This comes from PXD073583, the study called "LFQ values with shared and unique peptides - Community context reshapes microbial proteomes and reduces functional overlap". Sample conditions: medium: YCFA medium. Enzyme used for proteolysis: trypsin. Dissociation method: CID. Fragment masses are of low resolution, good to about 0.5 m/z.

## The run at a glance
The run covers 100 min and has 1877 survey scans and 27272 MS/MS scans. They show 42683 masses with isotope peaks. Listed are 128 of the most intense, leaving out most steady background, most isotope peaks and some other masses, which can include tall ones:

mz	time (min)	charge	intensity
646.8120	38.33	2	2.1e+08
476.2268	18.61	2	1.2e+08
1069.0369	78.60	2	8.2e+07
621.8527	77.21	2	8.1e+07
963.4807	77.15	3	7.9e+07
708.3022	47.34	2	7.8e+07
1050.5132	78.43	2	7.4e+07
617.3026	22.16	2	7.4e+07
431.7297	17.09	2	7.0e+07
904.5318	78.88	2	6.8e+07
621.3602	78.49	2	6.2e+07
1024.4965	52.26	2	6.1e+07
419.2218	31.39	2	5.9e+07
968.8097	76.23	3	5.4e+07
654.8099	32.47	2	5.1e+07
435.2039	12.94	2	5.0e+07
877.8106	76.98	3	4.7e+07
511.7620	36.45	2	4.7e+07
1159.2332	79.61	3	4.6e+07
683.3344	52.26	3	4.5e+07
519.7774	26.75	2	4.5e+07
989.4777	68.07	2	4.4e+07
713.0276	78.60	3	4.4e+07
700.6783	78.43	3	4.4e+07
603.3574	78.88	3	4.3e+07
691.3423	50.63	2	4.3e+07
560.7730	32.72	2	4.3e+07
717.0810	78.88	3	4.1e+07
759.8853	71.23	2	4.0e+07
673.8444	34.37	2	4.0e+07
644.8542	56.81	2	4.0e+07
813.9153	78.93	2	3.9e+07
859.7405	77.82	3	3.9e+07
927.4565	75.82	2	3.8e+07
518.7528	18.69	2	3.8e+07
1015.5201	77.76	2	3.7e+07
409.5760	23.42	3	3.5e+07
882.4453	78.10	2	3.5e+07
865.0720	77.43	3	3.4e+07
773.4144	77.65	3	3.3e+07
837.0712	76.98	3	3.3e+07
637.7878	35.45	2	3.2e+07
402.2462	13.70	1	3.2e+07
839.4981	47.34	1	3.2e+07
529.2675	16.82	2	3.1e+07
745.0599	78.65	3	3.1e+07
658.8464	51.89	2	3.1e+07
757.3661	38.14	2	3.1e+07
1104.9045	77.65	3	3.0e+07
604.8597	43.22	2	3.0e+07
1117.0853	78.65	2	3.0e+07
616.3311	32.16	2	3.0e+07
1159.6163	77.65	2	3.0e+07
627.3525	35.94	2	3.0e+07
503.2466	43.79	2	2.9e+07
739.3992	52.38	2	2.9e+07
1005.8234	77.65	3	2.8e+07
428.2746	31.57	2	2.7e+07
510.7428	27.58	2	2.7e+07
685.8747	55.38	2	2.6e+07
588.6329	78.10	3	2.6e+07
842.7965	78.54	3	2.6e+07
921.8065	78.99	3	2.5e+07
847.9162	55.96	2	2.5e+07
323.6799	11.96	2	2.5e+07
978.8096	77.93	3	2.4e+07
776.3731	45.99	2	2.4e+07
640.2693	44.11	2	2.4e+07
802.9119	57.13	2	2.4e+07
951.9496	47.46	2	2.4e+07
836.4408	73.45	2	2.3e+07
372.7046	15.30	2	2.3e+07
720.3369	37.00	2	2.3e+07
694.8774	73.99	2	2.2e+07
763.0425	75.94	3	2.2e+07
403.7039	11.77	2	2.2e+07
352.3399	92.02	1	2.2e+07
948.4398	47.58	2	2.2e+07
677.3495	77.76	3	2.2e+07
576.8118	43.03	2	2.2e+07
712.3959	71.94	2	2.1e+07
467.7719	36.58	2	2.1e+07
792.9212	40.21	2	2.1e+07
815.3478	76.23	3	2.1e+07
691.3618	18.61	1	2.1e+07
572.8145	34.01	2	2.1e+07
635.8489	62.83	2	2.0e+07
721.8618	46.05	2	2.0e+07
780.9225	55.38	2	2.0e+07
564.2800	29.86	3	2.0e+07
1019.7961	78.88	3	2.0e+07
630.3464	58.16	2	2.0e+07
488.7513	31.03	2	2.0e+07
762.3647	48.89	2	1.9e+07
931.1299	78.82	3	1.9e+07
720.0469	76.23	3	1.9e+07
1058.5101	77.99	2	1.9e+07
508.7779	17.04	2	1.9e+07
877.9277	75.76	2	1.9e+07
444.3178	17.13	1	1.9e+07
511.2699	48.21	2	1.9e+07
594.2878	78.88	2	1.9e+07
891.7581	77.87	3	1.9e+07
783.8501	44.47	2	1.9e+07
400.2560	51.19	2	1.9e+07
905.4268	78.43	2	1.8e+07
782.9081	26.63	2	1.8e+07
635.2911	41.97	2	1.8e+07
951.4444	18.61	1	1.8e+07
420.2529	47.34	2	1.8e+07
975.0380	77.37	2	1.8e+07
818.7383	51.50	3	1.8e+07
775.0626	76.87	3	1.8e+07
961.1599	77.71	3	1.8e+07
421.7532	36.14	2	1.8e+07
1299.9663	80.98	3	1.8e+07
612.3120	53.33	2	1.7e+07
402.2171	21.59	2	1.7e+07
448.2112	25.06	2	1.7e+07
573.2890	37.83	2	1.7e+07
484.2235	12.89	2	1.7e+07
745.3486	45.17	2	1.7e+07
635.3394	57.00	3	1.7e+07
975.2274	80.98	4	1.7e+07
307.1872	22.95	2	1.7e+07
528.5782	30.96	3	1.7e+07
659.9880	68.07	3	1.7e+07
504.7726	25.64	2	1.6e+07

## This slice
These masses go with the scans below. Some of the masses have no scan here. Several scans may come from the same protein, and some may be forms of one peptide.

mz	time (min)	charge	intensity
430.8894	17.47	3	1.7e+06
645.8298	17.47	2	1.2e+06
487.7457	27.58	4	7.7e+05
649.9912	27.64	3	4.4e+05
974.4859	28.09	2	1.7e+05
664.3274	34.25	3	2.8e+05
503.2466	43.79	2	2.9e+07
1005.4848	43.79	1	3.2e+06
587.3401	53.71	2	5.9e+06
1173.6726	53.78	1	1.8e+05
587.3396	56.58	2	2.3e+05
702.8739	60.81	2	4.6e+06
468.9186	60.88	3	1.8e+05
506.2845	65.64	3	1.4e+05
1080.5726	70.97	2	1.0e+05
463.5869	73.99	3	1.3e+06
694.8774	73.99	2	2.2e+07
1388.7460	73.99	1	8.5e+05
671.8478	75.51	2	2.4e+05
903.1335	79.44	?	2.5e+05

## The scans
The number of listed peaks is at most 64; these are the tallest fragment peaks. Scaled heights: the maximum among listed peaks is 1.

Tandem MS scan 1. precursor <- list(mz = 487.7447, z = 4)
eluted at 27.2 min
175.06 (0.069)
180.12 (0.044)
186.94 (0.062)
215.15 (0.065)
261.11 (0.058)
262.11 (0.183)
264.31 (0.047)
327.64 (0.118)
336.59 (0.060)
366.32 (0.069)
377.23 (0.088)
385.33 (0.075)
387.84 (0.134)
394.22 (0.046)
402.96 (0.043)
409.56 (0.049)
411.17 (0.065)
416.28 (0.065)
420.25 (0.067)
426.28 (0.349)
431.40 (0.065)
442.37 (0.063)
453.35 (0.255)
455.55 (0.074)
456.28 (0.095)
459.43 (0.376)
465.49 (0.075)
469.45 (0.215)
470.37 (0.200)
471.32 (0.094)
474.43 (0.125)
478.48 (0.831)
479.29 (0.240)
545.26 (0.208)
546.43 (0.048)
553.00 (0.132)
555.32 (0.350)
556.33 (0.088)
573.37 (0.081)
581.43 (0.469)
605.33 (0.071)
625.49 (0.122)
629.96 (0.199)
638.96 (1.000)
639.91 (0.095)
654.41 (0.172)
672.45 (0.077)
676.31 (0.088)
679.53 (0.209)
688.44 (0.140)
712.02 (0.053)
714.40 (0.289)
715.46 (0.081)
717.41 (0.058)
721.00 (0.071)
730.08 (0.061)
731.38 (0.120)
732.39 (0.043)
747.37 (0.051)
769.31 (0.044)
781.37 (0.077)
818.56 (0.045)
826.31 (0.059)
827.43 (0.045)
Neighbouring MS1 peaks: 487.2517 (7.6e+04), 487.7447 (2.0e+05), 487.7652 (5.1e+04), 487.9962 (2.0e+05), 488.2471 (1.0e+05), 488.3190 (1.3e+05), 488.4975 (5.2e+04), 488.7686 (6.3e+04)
Candidate: EKTTIVDGEGNKADIDSR (prob. 99%)
Source protein: Chaperonin GroEL (groEL, A0A1M5YVS5, Butyrivibrio fibrisolvens)
Fragment matches: y1 (175.06), y2 (262.11), y3 (377.23), y5 (605.33), y6 (676.31), y10++ (553.00), y11++ (581.43), y12++ (638.96), y12+++ (426.28), y13++ (688.44), y13+++ (459.43), b5 (573.37), b14++ (730.08), y12-H2O++ (629.96), y13-H2O++ (679.53), b5-H2O (555.32), b6-H2O (654.41), b9-H2O++ (478.48)

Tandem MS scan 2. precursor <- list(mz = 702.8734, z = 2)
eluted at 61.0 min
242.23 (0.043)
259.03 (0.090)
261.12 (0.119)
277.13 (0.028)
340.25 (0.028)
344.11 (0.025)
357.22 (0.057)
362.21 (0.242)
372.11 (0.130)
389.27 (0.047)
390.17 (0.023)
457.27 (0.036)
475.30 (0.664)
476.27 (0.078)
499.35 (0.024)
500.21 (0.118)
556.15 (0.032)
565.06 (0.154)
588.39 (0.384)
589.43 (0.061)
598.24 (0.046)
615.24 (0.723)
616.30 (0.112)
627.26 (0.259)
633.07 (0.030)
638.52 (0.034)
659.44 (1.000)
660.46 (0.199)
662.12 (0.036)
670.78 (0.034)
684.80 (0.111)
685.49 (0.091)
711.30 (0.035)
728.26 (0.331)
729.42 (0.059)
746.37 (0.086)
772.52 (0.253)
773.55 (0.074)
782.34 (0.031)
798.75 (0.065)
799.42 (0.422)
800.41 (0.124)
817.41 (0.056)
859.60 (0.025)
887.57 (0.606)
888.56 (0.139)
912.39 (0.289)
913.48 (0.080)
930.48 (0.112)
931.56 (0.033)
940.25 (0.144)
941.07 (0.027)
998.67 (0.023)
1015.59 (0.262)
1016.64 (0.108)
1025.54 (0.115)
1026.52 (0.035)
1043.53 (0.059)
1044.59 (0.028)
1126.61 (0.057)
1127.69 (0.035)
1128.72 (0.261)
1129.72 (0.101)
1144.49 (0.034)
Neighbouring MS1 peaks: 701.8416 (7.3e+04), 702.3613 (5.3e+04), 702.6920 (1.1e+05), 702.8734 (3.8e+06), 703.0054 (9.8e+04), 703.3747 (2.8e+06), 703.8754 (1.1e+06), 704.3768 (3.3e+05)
Candidate: EM(ox)LQDIAILTGGK (prob. 99%)
Source protein: Chaperonin GroEL (groEL, A0A1M5YVS5, Butyrivibrio fibrisolvens)
Fragment matches: y3 (261.12), y5 (475.30), y6 (588.39), y7 (659.44), y8 (772.52), y9 (887.57), y10 (1015.59), y11 (1128.72), y11++ (565.06), y12++ (638.52), b2 (277.13), b3 (390.17), b6 (746.37), b7 (817.41), b8 (930.48), b9 (1043.53), b10 (1144.49), y5-H2O (457.27), y10-NH3 (998.67), b2-H2O (259.03), b3-H2O (372.11), b4-H2O (500.21), b5-H2O (615.24), b6-H2O (728.26), b7-H2O (799.42), b8-H2O (912.39), b9-H2O (1025.54), b10-H2O (1126.61), y4 or a3 (362.21), y5 isotope (476.27), y6 isotope (589.43), y7 isotope (660.46), y8 isotope (773.55), y9 isotope (888.56), b8 isotope (931.56), y10 isotope (1016.64), b9 isotope (1044.59), y11 isotope (1129.72)

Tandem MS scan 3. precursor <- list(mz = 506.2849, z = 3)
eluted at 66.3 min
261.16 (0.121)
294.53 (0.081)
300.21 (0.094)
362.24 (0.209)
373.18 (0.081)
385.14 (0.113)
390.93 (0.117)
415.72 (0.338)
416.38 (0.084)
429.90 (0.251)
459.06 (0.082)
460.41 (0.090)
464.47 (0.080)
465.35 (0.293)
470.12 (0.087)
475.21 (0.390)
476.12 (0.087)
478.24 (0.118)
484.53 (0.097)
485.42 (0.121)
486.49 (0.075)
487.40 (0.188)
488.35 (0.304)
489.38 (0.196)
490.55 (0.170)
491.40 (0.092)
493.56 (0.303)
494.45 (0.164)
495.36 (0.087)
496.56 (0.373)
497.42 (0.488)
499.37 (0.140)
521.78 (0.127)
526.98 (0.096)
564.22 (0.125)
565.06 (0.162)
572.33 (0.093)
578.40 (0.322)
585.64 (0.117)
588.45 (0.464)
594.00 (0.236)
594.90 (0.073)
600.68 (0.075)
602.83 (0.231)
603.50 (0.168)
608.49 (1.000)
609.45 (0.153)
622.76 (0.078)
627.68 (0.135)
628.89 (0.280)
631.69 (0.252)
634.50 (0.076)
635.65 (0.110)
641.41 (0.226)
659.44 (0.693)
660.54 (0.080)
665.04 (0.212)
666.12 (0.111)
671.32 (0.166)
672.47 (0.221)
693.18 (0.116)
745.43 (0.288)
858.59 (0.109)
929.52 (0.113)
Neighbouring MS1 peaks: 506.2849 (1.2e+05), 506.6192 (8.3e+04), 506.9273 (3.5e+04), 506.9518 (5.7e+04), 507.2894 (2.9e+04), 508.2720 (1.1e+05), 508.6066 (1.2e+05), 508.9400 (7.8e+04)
Against scan 2, the neutral mass is about 112.10 Da heavier. Recurring here: that scan's y3, y5, y6, y7 and y11++. Moved by the same mass: that scan's b7 to 929.52 (b8 here).
Candidate: KEMLQDIAILTGGK (prob. 99%)
Source protein: Chaperonin GroEL (groEL, A0A1M5YVS5, Butyrivibrio fibrisolvens)
Fragment matches: y3 (261.16), y4 (362.24), y5 (475.21), y6 (588.45), y7 (659.44), y11++ (565.06), b6 (745.43), b6++ (373.18), b7++ (429.90), b8 (929.52), b8++ (465.35), b9++ (521.78), b10++ (578.40), b11++ (628.89), y5 isotope (476.12), y7 isotope (660.54)

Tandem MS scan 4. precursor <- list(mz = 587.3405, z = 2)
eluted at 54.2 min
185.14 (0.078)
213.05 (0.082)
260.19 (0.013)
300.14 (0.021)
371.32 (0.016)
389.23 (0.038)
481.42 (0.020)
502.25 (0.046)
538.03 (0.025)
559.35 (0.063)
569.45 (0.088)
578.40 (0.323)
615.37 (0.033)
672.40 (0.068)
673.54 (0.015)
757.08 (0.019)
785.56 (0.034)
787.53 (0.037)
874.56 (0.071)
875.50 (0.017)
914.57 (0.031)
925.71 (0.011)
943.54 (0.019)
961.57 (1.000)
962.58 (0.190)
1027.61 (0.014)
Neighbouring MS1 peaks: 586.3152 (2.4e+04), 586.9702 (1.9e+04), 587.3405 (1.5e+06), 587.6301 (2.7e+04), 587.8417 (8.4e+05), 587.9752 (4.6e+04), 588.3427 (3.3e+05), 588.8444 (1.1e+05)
Candidate: VISSDLGLELK (prob. 99%)
Source protein: Chaperonin GroEL (groEL, A0A1M5YVS5, Butyrivibrio fibrisolvens)
Fragment matches: y2 (260.19), y3 (389.23), y5 (559.35), y7 (787.53), y8 (874.56), y9 (961.57), y9++ (481.42), y10++ (538.03), b2 (213.05), b3 (300.14), b6 (615.37), b8 (785.56), b9 (914.57), b10 (1027.61), y9-H2O (943.54), a2 (185.14), precursor-H2O++ (578.40), y8 isotope (875.50), y9 isotope (962.58)

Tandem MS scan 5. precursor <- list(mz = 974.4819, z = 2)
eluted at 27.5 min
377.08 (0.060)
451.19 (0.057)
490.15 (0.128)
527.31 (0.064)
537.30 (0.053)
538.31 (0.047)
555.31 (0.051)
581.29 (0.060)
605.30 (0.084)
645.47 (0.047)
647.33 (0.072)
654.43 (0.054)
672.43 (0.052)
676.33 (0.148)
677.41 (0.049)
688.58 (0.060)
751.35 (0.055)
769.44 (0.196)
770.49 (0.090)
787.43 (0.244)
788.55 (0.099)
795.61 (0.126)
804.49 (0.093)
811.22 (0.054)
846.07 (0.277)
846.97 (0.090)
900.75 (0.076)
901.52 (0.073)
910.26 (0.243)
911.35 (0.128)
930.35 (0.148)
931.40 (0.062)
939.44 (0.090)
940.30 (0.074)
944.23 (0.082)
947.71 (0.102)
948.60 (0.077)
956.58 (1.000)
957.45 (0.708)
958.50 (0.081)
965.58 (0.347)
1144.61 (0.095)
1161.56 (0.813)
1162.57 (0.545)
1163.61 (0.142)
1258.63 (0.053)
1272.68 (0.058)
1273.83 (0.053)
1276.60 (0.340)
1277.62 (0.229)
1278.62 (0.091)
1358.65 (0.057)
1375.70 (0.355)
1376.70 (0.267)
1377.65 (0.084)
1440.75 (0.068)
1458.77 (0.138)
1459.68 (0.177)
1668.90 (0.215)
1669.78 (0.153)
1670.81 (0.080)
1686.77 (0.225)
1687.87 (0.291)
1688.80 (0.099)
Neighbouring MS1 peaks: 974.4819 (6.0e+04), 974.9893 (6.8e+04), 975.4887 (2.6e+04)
Same neutral mass as scan 1, in a different charge state and at about the same time. Shared peaks include scan 1's y3, y5, y6, y11++ and y13++.
Candidate: EKTTIVDGEGNKADIDSR (prob. 99%)
Source protein: Chaperonin GroEL (groEL, A0A1M5YVS5, Butyrivibrio fibrisolvens)
Fragment matches: y3 (377.08), y4 (490.15), y5 (605.30), y6 (676.33), y7 (804.49), y11 (1161.56), y11++ (581.29), y12 (1276.60), y13 (1375.70), y13++ (688.58), y15++ (795.61), y16++ (846.07), y17++ (910.26), b6 (672.43), b7 (787.43), b11 (1144.61), b12 (1272.68), b14 (1458.77), b16 (1686.77), y12-H2O (1258.63), y13-NH3 (1358.65), b5-H2O (555.31), b6-H2O (654.43), b7-H2O (769.44), b14-H2O (1440.75), b16-H2O (1668.90), precursor-H2O++ (965.58), y6 isotope (677.41), b7 isotope (788.55), y11 isotope (1162.57), b12 isotope (1273.83), y12 isotope (1277.62), y13 isotope (1376.70), b16 isotope (1687.87)

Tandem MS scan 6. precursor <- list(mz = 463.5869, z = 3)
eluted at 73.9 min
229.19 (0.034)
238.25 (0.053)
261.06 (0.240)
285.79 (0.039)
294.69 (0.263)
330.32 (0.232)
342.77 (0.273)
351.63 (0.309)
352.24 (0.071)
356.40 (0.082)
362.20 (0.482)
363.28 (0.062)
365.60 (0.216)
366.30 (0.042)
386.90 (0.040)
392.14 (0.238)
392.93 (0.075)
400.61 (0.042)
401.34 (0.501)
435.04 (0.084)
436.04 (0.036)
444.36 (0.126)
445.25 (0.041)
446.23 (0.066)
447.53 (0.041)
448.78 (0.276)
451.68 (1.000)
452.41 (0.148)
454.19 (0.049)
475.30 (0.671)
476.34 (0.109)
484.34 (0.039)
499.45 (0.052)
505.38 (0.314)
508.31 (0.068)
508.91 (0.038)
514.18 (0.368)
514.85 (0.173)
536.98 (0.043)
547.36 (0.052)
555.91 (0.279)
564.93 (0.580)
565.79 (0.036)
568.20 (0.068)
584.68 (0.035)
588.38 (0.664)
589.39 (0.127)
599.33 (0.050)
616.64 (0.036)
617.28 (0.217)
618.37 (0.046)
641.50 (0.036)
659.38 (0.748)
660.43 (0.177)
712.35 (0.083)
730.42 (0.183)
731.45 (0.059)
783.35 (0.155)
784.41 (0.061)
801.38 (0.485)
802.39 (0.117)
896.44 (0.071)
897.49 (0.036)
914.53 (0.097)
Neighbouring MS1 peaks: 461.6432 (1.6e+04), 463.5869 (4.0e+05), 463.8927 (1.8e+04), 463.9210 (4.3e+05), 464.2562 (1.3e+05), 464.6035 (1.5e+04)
Relative to scan 2, this peptide measures about 15.99 Da lighter. Recurring here: that scan's y5, y6 and y7. Shifted by that mass: scan 2's b6 to 730.42, b7 to 801.38, b8 to 914.53.
Candidate: EMLQDIAILTGGK (prob. 99%)
Source protein: Chaperonin GroEL (groEL, A0A1M5YVS5, Butyrivibrio fibrisolvens)
Fragment matches: y4 (362.20), y5 (475.30), y6 (588.38), y6++ (294.69), y7 (659.38), y7++ (330.32), y8++ (386.90), y9++ (444.36), y10++ (508.31), b5 (617.28), b6 (730.42), b6++ (365.60), b7 (801.38), b7++ (401.34), b8 (914.53), b9++ (514.18), b5-H2O (599.33), b6-H2O (712.35), b7-H2O (783.35), b8-H2O (896.44), b8-H2O++ (448.78), b9-H2O++ (505.38), b2 or y3 (261.06), b10-H2O++ or y11-H2O++ (555.91), b10++ or y11++ (564.93), y4 isotope (363.28), y5 isotope (476.34), y6 isotope (589.39), b5 isotope (618.37), y7 isotope (660.43), b6 isotope (731.45), b7-H2O isotope (784.41), b7 isotope (802.39)

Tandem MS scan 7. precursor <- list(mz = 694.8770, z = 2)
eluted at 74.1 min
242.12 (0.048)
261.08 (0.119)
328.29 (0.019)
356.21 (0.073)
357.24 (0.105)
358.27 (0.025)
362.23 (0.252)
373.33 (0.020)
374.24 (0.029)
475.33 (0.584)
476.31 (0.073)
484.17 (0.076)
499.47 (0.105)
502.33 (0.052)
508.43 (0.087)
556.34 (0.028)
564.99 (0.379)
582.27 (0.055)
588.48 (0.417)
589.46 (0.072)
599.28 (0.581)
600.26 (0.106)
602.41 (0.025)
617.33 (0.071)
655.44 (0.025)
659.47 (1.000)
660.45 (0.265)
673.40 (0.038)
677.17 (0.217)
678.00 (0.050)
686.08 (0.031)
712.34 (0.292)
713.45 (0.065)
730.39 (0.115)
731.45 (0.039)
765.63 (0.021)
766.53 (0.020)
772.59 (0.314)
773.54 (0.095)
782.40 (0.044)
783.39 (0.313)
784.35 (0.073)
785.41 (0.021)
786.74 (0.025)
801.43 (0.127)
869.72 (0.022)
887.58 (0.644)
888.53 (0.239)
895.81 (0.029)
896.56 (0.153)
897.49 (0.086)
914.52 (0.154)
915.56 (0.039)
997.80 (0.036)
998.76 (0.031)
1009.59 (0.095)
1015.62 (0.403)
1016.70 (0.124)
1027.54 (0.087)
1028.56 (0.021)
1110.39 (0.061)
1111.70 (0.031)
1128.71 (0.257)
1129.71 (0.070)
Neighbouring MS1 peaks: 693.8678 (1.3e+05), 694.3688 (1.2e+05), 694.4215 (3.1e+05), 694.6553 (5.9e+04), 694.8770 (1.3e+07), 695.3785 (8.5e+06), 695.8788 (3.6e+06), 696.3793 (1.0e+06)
Same neutral mass as scan 6, at another charge and at about the same time. Shared peaks include scan 6's b6, b7, b8, y4, y5, y6, y7 and y10++.
Candidate: EMLQDIAILTGGK (prob. 99%)
Source protein: Chaperonin GroEL (groEL, A0A1M5YVS5, Butyrivibrio fibrisolvens)
Fragment matches: y4 (362.23), y5 (475.33), y6 (588.48), y7 (659.47), y8 (772.59), y9 (887.58), y10 (1015.62), y10++ (508.43), y11 (1128.71), y11++ (564.99), b3 (374.24), b4 (502.33), b5 (617.33), b6 (730.39), b7 (801.43), b8 (914.52), b9 (1027.54), y10-H2O++ (499.47), b3-H2O (356.21), b3-NH3 (357.24), b4-H2O (484.17), b5-H2O (599.28), b6-H2O (712.34), b7-H2O (783.39), b8-H2O (896.56), b9-H2O (1009.59), b2 or y3 (261.08), precursor-H2O++ (686.08), b3-NH3 isotope (358.27), y5 isotope (476.31), y6 isotope (589.46), y7 isotope (660.45), b6 isotope (731.45), y8 isotope (773.54), y9 isotope (888.53), b8 isotope (915.56), y10 isotope (1016.70), b9 isotope (1028.56), y11 isotope (1129.71)

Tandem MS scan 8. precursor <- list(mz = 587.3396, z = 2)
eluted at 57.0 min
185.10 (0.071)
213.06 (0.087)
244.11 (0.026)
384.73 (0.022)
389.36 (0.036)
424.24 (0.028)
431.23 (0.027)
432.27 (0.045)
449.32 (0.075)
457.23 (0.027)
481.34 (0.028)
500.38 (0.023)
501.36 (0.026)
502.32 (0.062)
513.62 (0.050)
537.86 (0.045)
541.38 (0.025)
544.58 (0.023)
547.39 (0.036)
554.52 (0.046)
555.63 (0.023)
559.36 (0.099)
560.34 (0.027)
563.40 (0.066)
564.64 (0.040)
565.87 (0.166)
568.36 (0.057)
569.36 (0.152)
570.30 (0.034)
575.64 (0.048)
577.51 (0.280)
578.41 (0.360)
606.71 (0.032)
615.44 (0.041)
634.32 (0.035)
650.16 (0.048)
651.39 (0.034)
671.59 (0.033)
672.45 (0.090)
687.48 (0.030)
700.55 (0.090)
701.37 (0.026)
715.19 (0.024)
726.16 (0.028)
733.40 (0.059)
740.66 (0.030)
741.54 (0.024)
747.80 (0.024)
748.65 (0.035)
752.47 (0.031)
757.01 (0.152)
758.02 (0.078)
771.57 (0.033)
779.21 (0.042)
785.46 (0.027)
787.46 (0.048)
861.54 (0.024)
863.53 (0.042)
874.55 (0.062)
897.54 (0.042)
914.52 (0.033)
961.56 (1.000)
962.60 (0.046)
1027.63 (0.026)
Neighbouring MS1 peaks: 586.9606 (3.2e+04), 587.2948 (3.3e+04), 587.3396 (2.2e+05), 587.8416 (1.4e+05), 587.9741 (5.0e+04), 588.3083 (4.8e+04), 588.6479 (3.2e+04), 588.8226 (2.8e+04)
Same precursor as scan 4, but 3 min later. The peaks in common include that scan's b9, b10, y3, y5, y7, y8, y9 and y10++.
Candidate: VISSDLGLELK (prob. 99%)
Source protein: Chaperonin GroEL (groEL, A0A1M5YVS5, Butyrivibrio fibrisolvens)
Fragment matches: y3 (389.36), y5 (559.36), y6 (672.45), y7 (787.46), y8 (874.55), y9 (961.56), y10++ (537.86), b2 (213.06), b6 (615.44), b8 (785.46), b9 (914.52), b10 (1027.63), y5-H2O (541.38), a2 (185.10), precursor-H2O++ (578.41), y5 isotope (560.34), y9 isotope (962.60)

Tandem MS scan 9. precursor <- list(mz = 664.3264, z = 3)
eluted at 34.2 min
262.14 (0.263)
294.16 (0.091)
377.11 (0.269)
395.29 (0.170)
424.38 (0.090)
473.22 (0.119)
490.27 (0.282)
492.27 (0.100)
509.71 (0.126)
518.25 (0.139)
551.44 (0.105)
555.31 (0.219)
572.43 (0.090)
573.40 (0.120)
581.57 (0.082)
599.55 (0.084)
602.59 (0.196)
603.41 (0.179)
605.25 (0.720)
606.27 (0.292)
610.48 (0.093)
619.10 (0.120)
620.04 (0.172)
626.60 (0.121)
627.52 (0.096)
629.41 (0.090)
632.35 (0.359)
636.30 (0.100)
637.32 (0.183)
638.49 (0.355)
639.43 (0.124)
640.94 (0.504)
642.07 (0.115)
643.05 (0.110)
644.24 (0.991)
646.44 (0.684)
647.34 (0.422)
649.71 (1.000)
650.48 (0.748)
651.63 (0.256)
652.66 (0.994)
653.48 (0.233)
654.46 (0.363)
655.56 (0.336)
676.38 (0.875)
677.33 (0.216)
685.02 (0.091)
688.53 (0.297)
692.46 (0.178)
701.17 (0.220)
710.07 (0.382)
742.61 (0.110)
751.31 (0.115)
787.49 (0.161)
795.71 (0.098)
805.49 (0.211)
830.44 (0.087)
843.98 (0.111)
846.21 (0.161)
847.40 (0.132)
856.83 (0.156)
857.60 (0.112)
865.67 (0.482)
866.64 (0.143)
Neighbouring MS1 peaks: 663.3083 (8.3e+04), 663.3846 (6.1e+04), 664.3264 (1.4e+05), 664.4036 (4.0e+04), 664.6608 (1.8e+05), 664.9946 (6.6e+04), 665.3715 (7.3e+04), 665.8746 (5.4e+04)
Compared with scan 1, this peptide measures about 43.01 Da heavier. Shared peaks include scan 1's y2, y3, y5 and y6. Shifted by that mass, divided by the ion's charge: scan 1's b14++ to 751.31, y13++ to 710.07.
Candidate: EKTTIVDGEGNK(carb)ADIDSR (prob. 90%)
Source protein: Chaperonin GroEL (groEL, A0A1M5YVS5, Butyrivibrio fibrisolvens)
Fragment matches: y2 (262.14), y3 (377.11), y4 (490.27), y5 (605.25), y6 (676.38), y7 (847.40), y7++ (424.38), y9++ (509.71), y13++ (710.07), b7 (787.49), b14++ (751.31), b16++ (865.67), y4-NH3 (473.22), b5-H2O (555.31), y5 isotope (606.27), y6 isotope (677.33)

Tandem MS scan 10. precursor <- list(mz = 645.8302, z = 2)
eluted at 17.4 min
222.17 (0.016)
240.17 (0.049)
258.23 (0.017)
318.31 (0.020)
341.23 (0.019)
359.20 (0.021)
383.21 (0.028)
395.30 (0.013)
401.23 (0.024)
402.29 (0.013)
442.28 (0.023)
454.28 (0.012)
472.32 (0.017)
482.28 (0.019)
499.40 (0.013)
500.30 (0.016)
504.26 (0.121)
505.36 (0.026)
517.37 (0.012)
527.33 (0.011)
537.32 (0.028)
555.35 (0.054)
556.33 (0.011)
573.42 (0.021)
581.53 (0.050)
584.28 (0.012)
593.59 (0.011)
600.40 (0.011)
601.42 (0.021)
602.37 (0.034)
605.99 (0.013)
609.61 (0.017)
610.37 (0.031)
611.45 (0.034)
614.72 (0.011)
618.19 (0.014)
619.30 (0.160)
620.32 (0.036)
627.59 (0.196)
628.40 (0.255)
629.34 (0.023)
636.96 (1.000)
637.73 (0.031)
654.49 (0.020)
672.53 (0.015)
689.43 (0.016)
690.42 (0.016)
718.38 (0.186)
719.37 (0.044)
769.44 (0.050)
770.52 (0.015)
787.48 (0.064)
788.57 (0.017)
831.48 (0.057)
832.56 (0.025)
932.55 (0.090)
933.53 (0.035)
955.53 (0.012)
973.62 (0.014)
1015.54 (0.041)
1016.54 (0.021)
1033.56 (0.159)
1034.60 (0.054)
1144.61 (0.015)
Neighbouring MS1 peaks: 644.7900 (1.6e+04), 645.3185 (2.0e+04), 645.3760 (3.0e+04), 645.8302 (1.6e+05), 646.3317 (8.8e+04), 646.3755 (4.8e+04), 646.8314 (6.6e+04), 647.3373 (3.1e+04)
Relative to scan 5, the neutral mass is about 657.30 Da lighter. Recurring here: scan 5's b7. Shifted by that mass, divided by the ion's charge: that scan's y11 to 504.26 (y5 here), y12 to 619.30 (y6 here), y13 to 718.38 (y7 here), y17++ to 581.53 (y11++ here).
Candidate: EKTTIVDGEGNK (prob. 99%)
Source protein: Chaperonin GroEL (groEL, A0A1M5YVS5, Butyrivibrio fibrisolvens)
Fragment matches: y5 (504.26), y6 (619.30), y7 (718.38), y8 (831.48), y9 (932.55), y10 (1033.56), y11++ (581.53), b3 (359.20), b5 (573.42), b7 (787.48), y6-H2O (601.42), y6-NH3 (602.37), y10-H2O (1015.54), b2-H2O (240.17), b4-H2O (442.28), b5-H2O (555.35), b7-H2O (769.44), precursor-H2O++ (636.96), y5 isotope (505.36), y6 isotope (620.32), y7 isotope (719.37), b7 isotope (788.57), y8 isotope (832.56), y9 isotope (933.53), y10 isotope (1034.60)

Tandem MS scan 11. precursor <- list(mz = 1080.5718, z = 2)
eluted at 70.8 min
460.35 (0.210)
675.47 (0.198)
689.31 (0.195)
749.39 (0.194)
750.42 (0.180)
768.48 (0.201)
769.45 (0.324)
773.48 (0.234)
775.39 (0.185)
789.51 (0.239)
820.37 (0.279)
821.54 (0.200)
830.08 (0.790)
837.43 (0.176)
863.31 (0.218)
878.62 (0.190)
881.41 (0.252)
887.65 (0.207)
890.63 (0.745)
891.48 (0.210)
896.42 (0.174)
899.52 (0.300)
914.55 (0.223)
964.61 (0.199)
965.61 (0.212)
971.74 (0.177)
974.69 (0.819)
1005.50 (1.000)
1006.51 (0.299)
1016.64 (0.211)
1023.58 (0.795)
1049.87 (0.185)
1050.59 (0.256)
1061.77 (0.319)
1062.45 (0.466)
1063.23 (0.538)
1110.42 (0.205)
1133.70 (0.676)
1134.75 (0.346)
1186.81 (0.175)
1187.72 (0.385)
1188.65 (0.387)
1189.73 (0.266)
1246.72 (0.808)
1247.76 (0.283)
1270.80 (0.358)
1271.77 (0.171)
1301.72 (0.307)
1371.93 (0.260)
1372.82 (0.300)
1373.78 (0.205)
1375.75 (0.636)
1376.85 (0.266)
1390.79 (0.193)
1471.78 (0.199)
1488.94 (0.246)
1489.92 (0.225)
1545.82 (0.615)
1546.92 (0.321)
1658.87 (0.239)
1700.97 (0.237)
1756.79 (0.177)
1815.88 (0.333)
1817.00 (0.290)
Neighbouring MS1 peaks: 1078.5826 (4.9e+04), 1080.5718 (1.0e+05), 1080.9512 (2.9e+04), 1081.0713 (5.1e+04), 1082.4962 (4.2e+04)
Against scan 4, this peptide measures about 986.46 Da heavier. Shared peaks include scan 4's b9. Shifted by that mass, divided by the ion's charge: scan 4's y2 to 1246.72 (y11 here), y3 to 1375.75 (y12 here), y5 to 1545.82 (y14 here), y9++ to 974.69 (y18++ here).
Candidate: VISSDLGLELKDTTLDDLGR (prob. 99%)
Source protein: Chaperonin GroEL (groEL, A0A1M5YVS5, Butyrivibrio fibrisolvens)
Fragment matches: y4 (460.35), y7 (789.51), y8 (890.63), y9 (1005.50), y10 (1133.70), y11 (1246.72), y12 (1375.75), y13 (1488.94), y14 (1545.82), y14++ (773.48), y15 (1658.87), y15++ (830.08), y16++ (887.65), y18++ (974.69), b9 (914.55), b12 (1270.80), b13 (1371.93), b16 (1700.97), b17 (1815.88), y13-NH3 (1471.78), y16-H2O++ (878.62), b9-H2O (896.42), y8 isotope (891.48), y9 isotope (1006.51), y10 isotope (1134.75), y11 isotope (1247.76), b12 isotope (1271.77), y12 isotope (1376.85), y13 isotope (1489.92), y14 isotope (1546.92), b17 isotope (1817.00)

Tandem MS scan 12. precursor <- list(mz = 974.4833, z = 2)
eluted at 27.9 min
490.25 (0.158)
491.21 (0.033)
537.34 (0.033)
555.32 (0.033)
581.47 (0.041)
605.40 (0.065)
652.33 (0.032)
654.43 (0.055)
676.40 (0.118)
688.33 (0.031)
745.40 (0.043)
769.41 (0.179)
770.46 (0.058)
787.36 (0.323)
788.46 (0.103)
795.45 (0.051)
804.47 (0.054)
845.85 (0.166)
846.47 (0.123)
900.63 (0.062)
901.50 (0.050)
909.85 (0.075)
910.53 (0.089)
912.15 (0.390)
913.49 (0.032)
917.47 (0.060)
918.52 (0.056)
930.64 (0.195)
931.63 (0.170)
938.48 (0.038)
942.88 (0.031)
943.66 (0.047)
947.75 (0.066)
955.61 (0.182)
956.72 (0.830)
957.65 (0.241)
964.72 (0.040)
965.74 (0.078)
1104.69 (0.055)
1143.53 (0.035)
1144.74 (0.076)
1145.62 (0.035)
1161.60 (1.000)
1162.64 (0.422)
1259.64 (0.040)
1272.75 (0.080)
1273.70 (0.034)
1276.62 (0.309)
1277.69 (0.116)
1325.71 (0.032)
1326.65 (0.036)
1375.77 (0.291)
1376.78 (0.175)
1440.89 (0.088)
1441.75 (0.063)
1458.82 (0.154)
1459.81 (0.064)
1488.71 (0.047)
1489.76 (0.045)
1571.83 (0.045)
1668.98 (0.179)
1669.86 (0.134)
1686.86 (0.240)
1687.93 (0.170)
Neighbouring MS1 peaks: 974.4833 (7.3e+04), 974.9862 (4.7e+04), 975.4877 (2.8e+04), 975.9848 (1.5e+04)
The same neutral mass as scan 1, at another charge. Shared peaks include that scan's y5, y6, y11++ and y13++.
Candidate: EKTTIVDGEGNKADIDSR (prob. 99%)
Source protein: Chaperonin GroEL (groEL, A0A1M5YVS5, Butyrivibrio fibrisolvens)
Fragment matches: y4 (490.25), y5 (605.40), y6 (676.40), y7 (804.47), y8 (918.52), y10 (1104.69), y11 (1161.60), y11++ (581.47), y12 (1276.62), y13 (1375.77), y13++ (688.33), y14 (1488.71), y15++ (795.45), y16++ (845.85), b7 (787.36), b12 (1272.75), b14 (1458.82), b16 (1686.86), y11-H2O (1143.53), y12-NH3 (1259.64), b5-H2O (555.32), b6-H2O (654.43), b7-H2O (769.41), b9-H2O (955.61), b13-H2O (1325.71), b13-NH3 (1326.65), b14-H2O (1440.89), b16-H2O (1668.98), y4 isotope (491.21), b7 isotope (788.46), y11 isotope (1162.64), b12 isotope (1273.70), y12 isotope (1277.69), y13 isotope (1376.78), b14 isotope (1459.81), y14 isotope (1489.76), b16 isotope (1687.93)

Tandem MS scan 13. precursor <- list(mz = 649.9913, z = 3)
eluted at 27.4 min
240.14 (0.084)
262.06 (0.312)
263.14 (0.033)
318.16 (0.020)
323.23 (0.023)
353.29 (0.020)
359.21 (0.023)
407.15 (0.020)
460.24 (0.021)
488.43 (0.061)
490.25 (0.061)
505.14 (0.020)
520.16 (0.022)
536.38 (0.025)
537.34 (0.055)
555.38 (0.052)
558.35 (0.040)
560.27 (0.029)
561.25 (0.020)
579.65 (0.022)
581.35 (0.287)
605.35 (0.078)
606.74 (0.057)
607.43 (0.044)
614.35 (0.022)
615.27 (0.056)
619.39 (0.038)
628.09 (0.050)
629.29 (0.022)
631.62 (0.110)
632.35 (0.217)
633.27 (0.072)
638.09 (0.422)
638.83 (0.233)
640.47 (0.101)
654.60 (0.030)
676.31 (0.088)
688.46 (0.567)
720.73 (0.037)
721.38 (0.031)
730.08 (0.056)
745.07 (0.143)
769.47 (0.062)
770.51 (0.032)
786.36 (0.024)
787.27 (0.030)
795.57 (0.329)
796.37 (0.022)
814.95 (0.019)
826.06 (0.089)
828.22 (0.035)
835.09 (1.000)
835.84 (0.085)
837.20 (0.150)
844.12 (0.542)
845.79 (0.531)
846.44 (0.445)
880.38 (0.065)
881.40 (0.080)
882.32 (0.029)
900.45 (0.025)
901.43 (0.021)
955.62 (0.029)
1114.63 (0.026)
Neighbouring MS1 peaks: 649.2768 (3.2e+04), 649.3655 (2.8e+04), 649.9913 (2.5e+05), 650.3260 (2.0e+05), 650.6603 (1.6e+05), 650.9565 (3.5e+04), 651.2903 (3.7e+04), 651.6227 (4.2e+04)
The same neutral mass as scan 12, in a different charge state and at about the same time. Recurring here: scan 12's y4, y5, y6, y11++, y13++, y15++ and y16++.
Candidate: EKTTIVDGEGNKADIDSR (prob. 99%)
Source protein: Chaperonin GroEL (groEL, A0A1M5YVS5, Butyrivibrio fibrisolvens)
Fragment matches: y2 (262.06), y4 (490.25), y5 (605.35), y6 (676.31), y9++ (488.43), y11++ (581.35), y12++ (638.83), y13++ (688.46), y14++ (745.07), y15++ (795.57), y16++ (845.79), b4 (460.24), b16++ (844.12), y8-H2O (900.45), b2-H2O (240.14), b16-H2O++ (835.09), y16-H2O++ or y16-NH3++ (837.20)

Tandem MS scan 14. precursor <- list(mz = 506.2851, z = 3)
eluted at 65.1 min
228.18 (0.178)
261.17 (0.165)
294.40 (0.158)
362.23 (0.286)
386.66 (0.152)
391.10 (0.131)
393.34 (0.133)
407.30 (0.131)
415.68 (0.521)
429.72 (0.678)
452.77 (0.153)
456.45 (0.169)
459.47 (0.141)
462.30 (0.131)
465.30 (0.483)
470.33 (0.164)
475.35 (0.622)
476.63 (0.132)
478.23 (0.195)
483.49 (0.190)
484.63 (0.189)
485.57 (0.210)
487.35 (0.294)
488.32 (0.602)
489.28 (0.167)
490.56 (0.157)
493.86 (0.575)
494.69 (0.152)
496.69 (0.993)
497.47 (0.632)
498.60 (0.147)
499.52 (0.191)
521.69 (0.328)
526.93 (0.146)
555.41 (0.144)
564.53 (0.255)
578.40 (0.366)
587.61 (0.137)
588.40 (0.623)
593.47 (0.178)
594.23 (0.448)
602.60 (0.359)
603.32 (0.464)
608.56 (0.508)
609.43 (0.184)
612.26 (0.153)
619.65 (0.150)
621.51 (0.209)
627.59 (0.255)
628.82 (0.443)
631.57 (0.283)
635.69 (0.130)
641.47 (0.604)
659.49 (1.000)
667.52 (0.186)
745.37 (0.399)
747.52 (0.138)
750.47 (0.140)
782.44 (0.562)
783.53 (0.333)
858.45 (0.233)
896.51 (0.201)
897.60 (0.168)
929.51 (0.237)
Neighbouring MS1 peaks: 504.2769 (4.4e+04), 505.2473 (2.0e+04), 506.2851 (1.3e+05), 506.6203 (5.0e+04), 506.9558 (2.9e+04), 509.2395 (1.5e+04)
The same precursor as scan 3. Recurring here: scan 3's b9++, b10++, b11++, y3, y4, y5, y6 and y7.
Candidate: KEMLQDIAILTGGK (prob. 99%)
Source protein: Chaperonin GroEL (groEL, A0A1M5YVS5, Butyrivibrio fibrisolvens)
Fragment matches: y3 (261.17), y4 (362.23), y5 (475.35), y6 (588.40), y7 (659.49), b6 (745.37), b7 (858.45), b7++ (429.72), b8 (929.51), b8++ (465.30), b9++ (521.69), b10++ (578.40), b11++ (628.82), b8-H2O++ (456.45)

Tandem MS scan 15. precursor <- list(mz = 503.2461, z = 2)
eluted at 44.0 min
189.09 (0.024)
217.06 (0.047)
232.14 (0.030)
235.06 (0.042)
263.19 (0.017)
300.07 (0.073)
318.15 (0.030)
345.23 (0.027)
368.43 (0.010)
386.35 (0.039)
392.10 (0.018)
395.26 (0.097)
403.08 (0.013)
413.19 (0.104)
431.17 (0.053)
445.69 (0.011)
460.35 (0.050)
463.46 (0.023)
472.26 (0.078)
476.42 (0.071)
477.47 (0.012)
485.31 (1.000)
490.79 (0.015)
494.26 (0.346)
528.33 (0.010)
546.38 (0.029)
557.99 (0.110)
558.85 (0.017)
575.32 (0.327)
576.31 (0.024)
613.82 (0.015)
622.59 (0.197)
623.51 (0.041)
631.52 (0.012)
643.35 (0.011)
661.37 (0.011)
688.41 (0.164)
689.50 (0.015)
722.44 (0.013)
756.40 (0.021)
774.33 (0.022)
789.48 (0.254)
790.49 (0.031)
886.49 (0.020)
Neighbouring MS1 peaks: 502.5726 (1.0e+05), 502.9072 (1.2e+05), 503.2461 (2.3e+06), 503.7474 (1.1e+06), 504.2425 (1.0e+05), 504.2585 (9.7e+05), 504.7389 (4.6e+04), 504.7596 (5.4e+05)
Relative to scan 11, this peptide measures about 1154.65 Da lighter. Shared peaks include that scan's y4 and y7. Shifted by that mass: that scan's b13 to 217.06 (b2 here), b16 to 546.38 (b5 here).
Candidate: DTTLDDLGR (prob. 99%)
Source protein: Chaperonin GroEL (groEL, A0A1M5YVS5, Butyrivibrio fibrisolvens)
Fragment matches: y2 (232.14), y3 (345.23), y4 (460.35), y5 (575.32), y6 (688.41), y7 (789.48), y7++ (395.26), b2 (217.06), b3 (318.15), b4 (431.17), b5 (546.38), b7 (774.33), y7-H2O++ (386.35), b3-H2O (300.07), b4-H2O (413.19), b7-H2O (756.40), a2 (189.09), precursor-H2O++ (494.26), y5 isotope (576.31), y6 isotope (689.50), y7 isotope (790.49)

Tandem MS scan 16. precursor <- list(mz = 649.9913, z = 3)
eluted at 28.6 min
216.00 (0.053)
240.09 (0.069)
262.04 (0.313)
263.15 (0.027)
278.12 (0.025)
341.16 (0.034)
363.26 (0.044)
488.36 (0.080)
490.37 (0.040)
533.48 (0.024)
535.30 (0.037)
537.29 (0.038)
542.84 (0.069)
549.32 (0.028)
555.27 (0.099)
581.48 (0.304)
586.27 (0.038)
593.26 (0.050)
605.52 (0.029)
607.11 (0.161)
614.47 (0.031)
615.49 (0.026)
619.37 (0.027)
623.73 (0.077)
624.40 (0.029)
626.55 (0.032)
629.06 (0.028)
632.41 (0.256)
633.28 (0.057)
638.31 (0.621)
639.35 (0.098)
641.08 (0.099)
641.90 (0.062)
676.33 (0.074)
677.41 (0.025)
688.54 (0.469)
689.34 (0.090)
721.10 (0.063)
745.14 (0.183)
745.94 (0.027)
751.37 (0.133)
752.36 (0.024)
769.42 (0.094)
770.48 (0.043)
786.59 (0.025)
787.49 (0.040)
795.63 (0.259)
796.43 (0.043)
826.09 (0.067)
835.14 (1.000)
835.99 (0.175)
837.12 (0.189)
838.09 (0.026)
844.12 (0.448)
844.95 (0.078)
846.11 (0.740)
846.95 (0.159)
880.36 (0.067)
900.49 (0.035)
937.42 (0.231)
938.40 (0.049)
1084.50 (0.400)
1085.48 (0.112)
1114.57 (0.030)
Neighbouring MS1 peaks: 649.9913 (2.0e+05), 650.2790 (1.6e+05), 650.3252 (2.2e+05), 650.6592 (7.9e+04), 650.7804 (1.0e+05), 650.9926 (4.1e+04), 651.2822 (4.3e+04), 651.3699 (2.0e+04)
Same precursor as scan 13. Recurring here: scan 13's y4, y6, y9++, y11++, y13++, y14++, y15++ and y16++.
Candidate: EKTTIVDGEGNKADIDSR (prob. 99%)
Source protein: Chaperonin GroEL (groEL, A0A1M5YVS5, Butyrivibrio fibrisolvens)
Fragment matches: y2 (262.04), y4 (490.37), y6 (676.33), y9++ (488.36), y11++ (581.48), y13++ (688.54), y14++ (745.14), y15++ (795.63), y16++ (846.11), y17+++ (607.11), b16++ (844.12), y8-H2O (900.49), y16-H2O++ (837.12), b2-H2O (240.09), b3-H2O (341.16), b5-H2O (555.27), b7-H2O (769.42), b16-H2O++ (835.14), y6 isotope (677.41)

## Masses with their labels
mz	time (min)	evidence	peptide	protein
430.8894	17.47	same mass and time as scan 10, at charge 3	EKTTIVDGEGNK	groEL
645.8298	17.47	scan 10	EKTTIVDGEGNK	groEL
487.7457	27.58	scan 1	EKTTIVDGEGNKADIDSR	groEL
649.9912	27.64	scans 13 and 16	EKTTIVDGEGNKADIDSR	groEL
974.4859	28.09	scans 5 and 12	EKTTIVDGEGNKADIDSR	groEL
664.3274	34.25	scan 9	EKTTIVDGEGNK(carb)ADIDSR	groEL
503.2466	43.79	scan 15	DTTLDDLGR	groEL
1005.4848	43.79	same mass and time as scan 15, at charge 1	DTTLDDLGR	groEL
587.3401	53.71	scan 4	VISSDLGLELK	groEL
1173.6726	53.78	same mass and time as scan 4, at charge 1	VISSDLGLELK	groEL
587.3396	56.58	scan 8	VISSDLGLELK	groEL
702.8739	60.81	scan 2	EM(ox)LQDIAILTGGK	groEL
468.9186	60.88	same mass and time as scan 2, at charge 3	EM(ox)LQDIAILTGGK	groEL
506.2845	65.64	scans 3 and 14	KEMLQDIAILTGGK	groEL
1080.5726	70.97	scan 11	VISSDLGLELKDTTLDDLGR	groEL
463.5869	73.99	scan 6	EMLQDIAILTGGK	groEL
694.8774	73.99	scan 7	EMLQDIAILTGGK	groEL
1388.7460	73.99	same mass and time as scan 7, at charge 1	EMLQDIAILTGGK	groEL
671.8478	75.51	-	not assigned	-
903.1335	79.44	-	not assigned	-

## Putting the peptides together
- Scans 1, 2, 3, 4, 5, 6, 7, 8, 9, 10, 11, 12, 13, 14, 15 and 16: 7 peptides of Chaperonin GroEL (groEL, A0A1M5YVS5, Butyrivibrio fibrisolvens). These scans cover residues 284-317 and 326-343 of its 538 residues.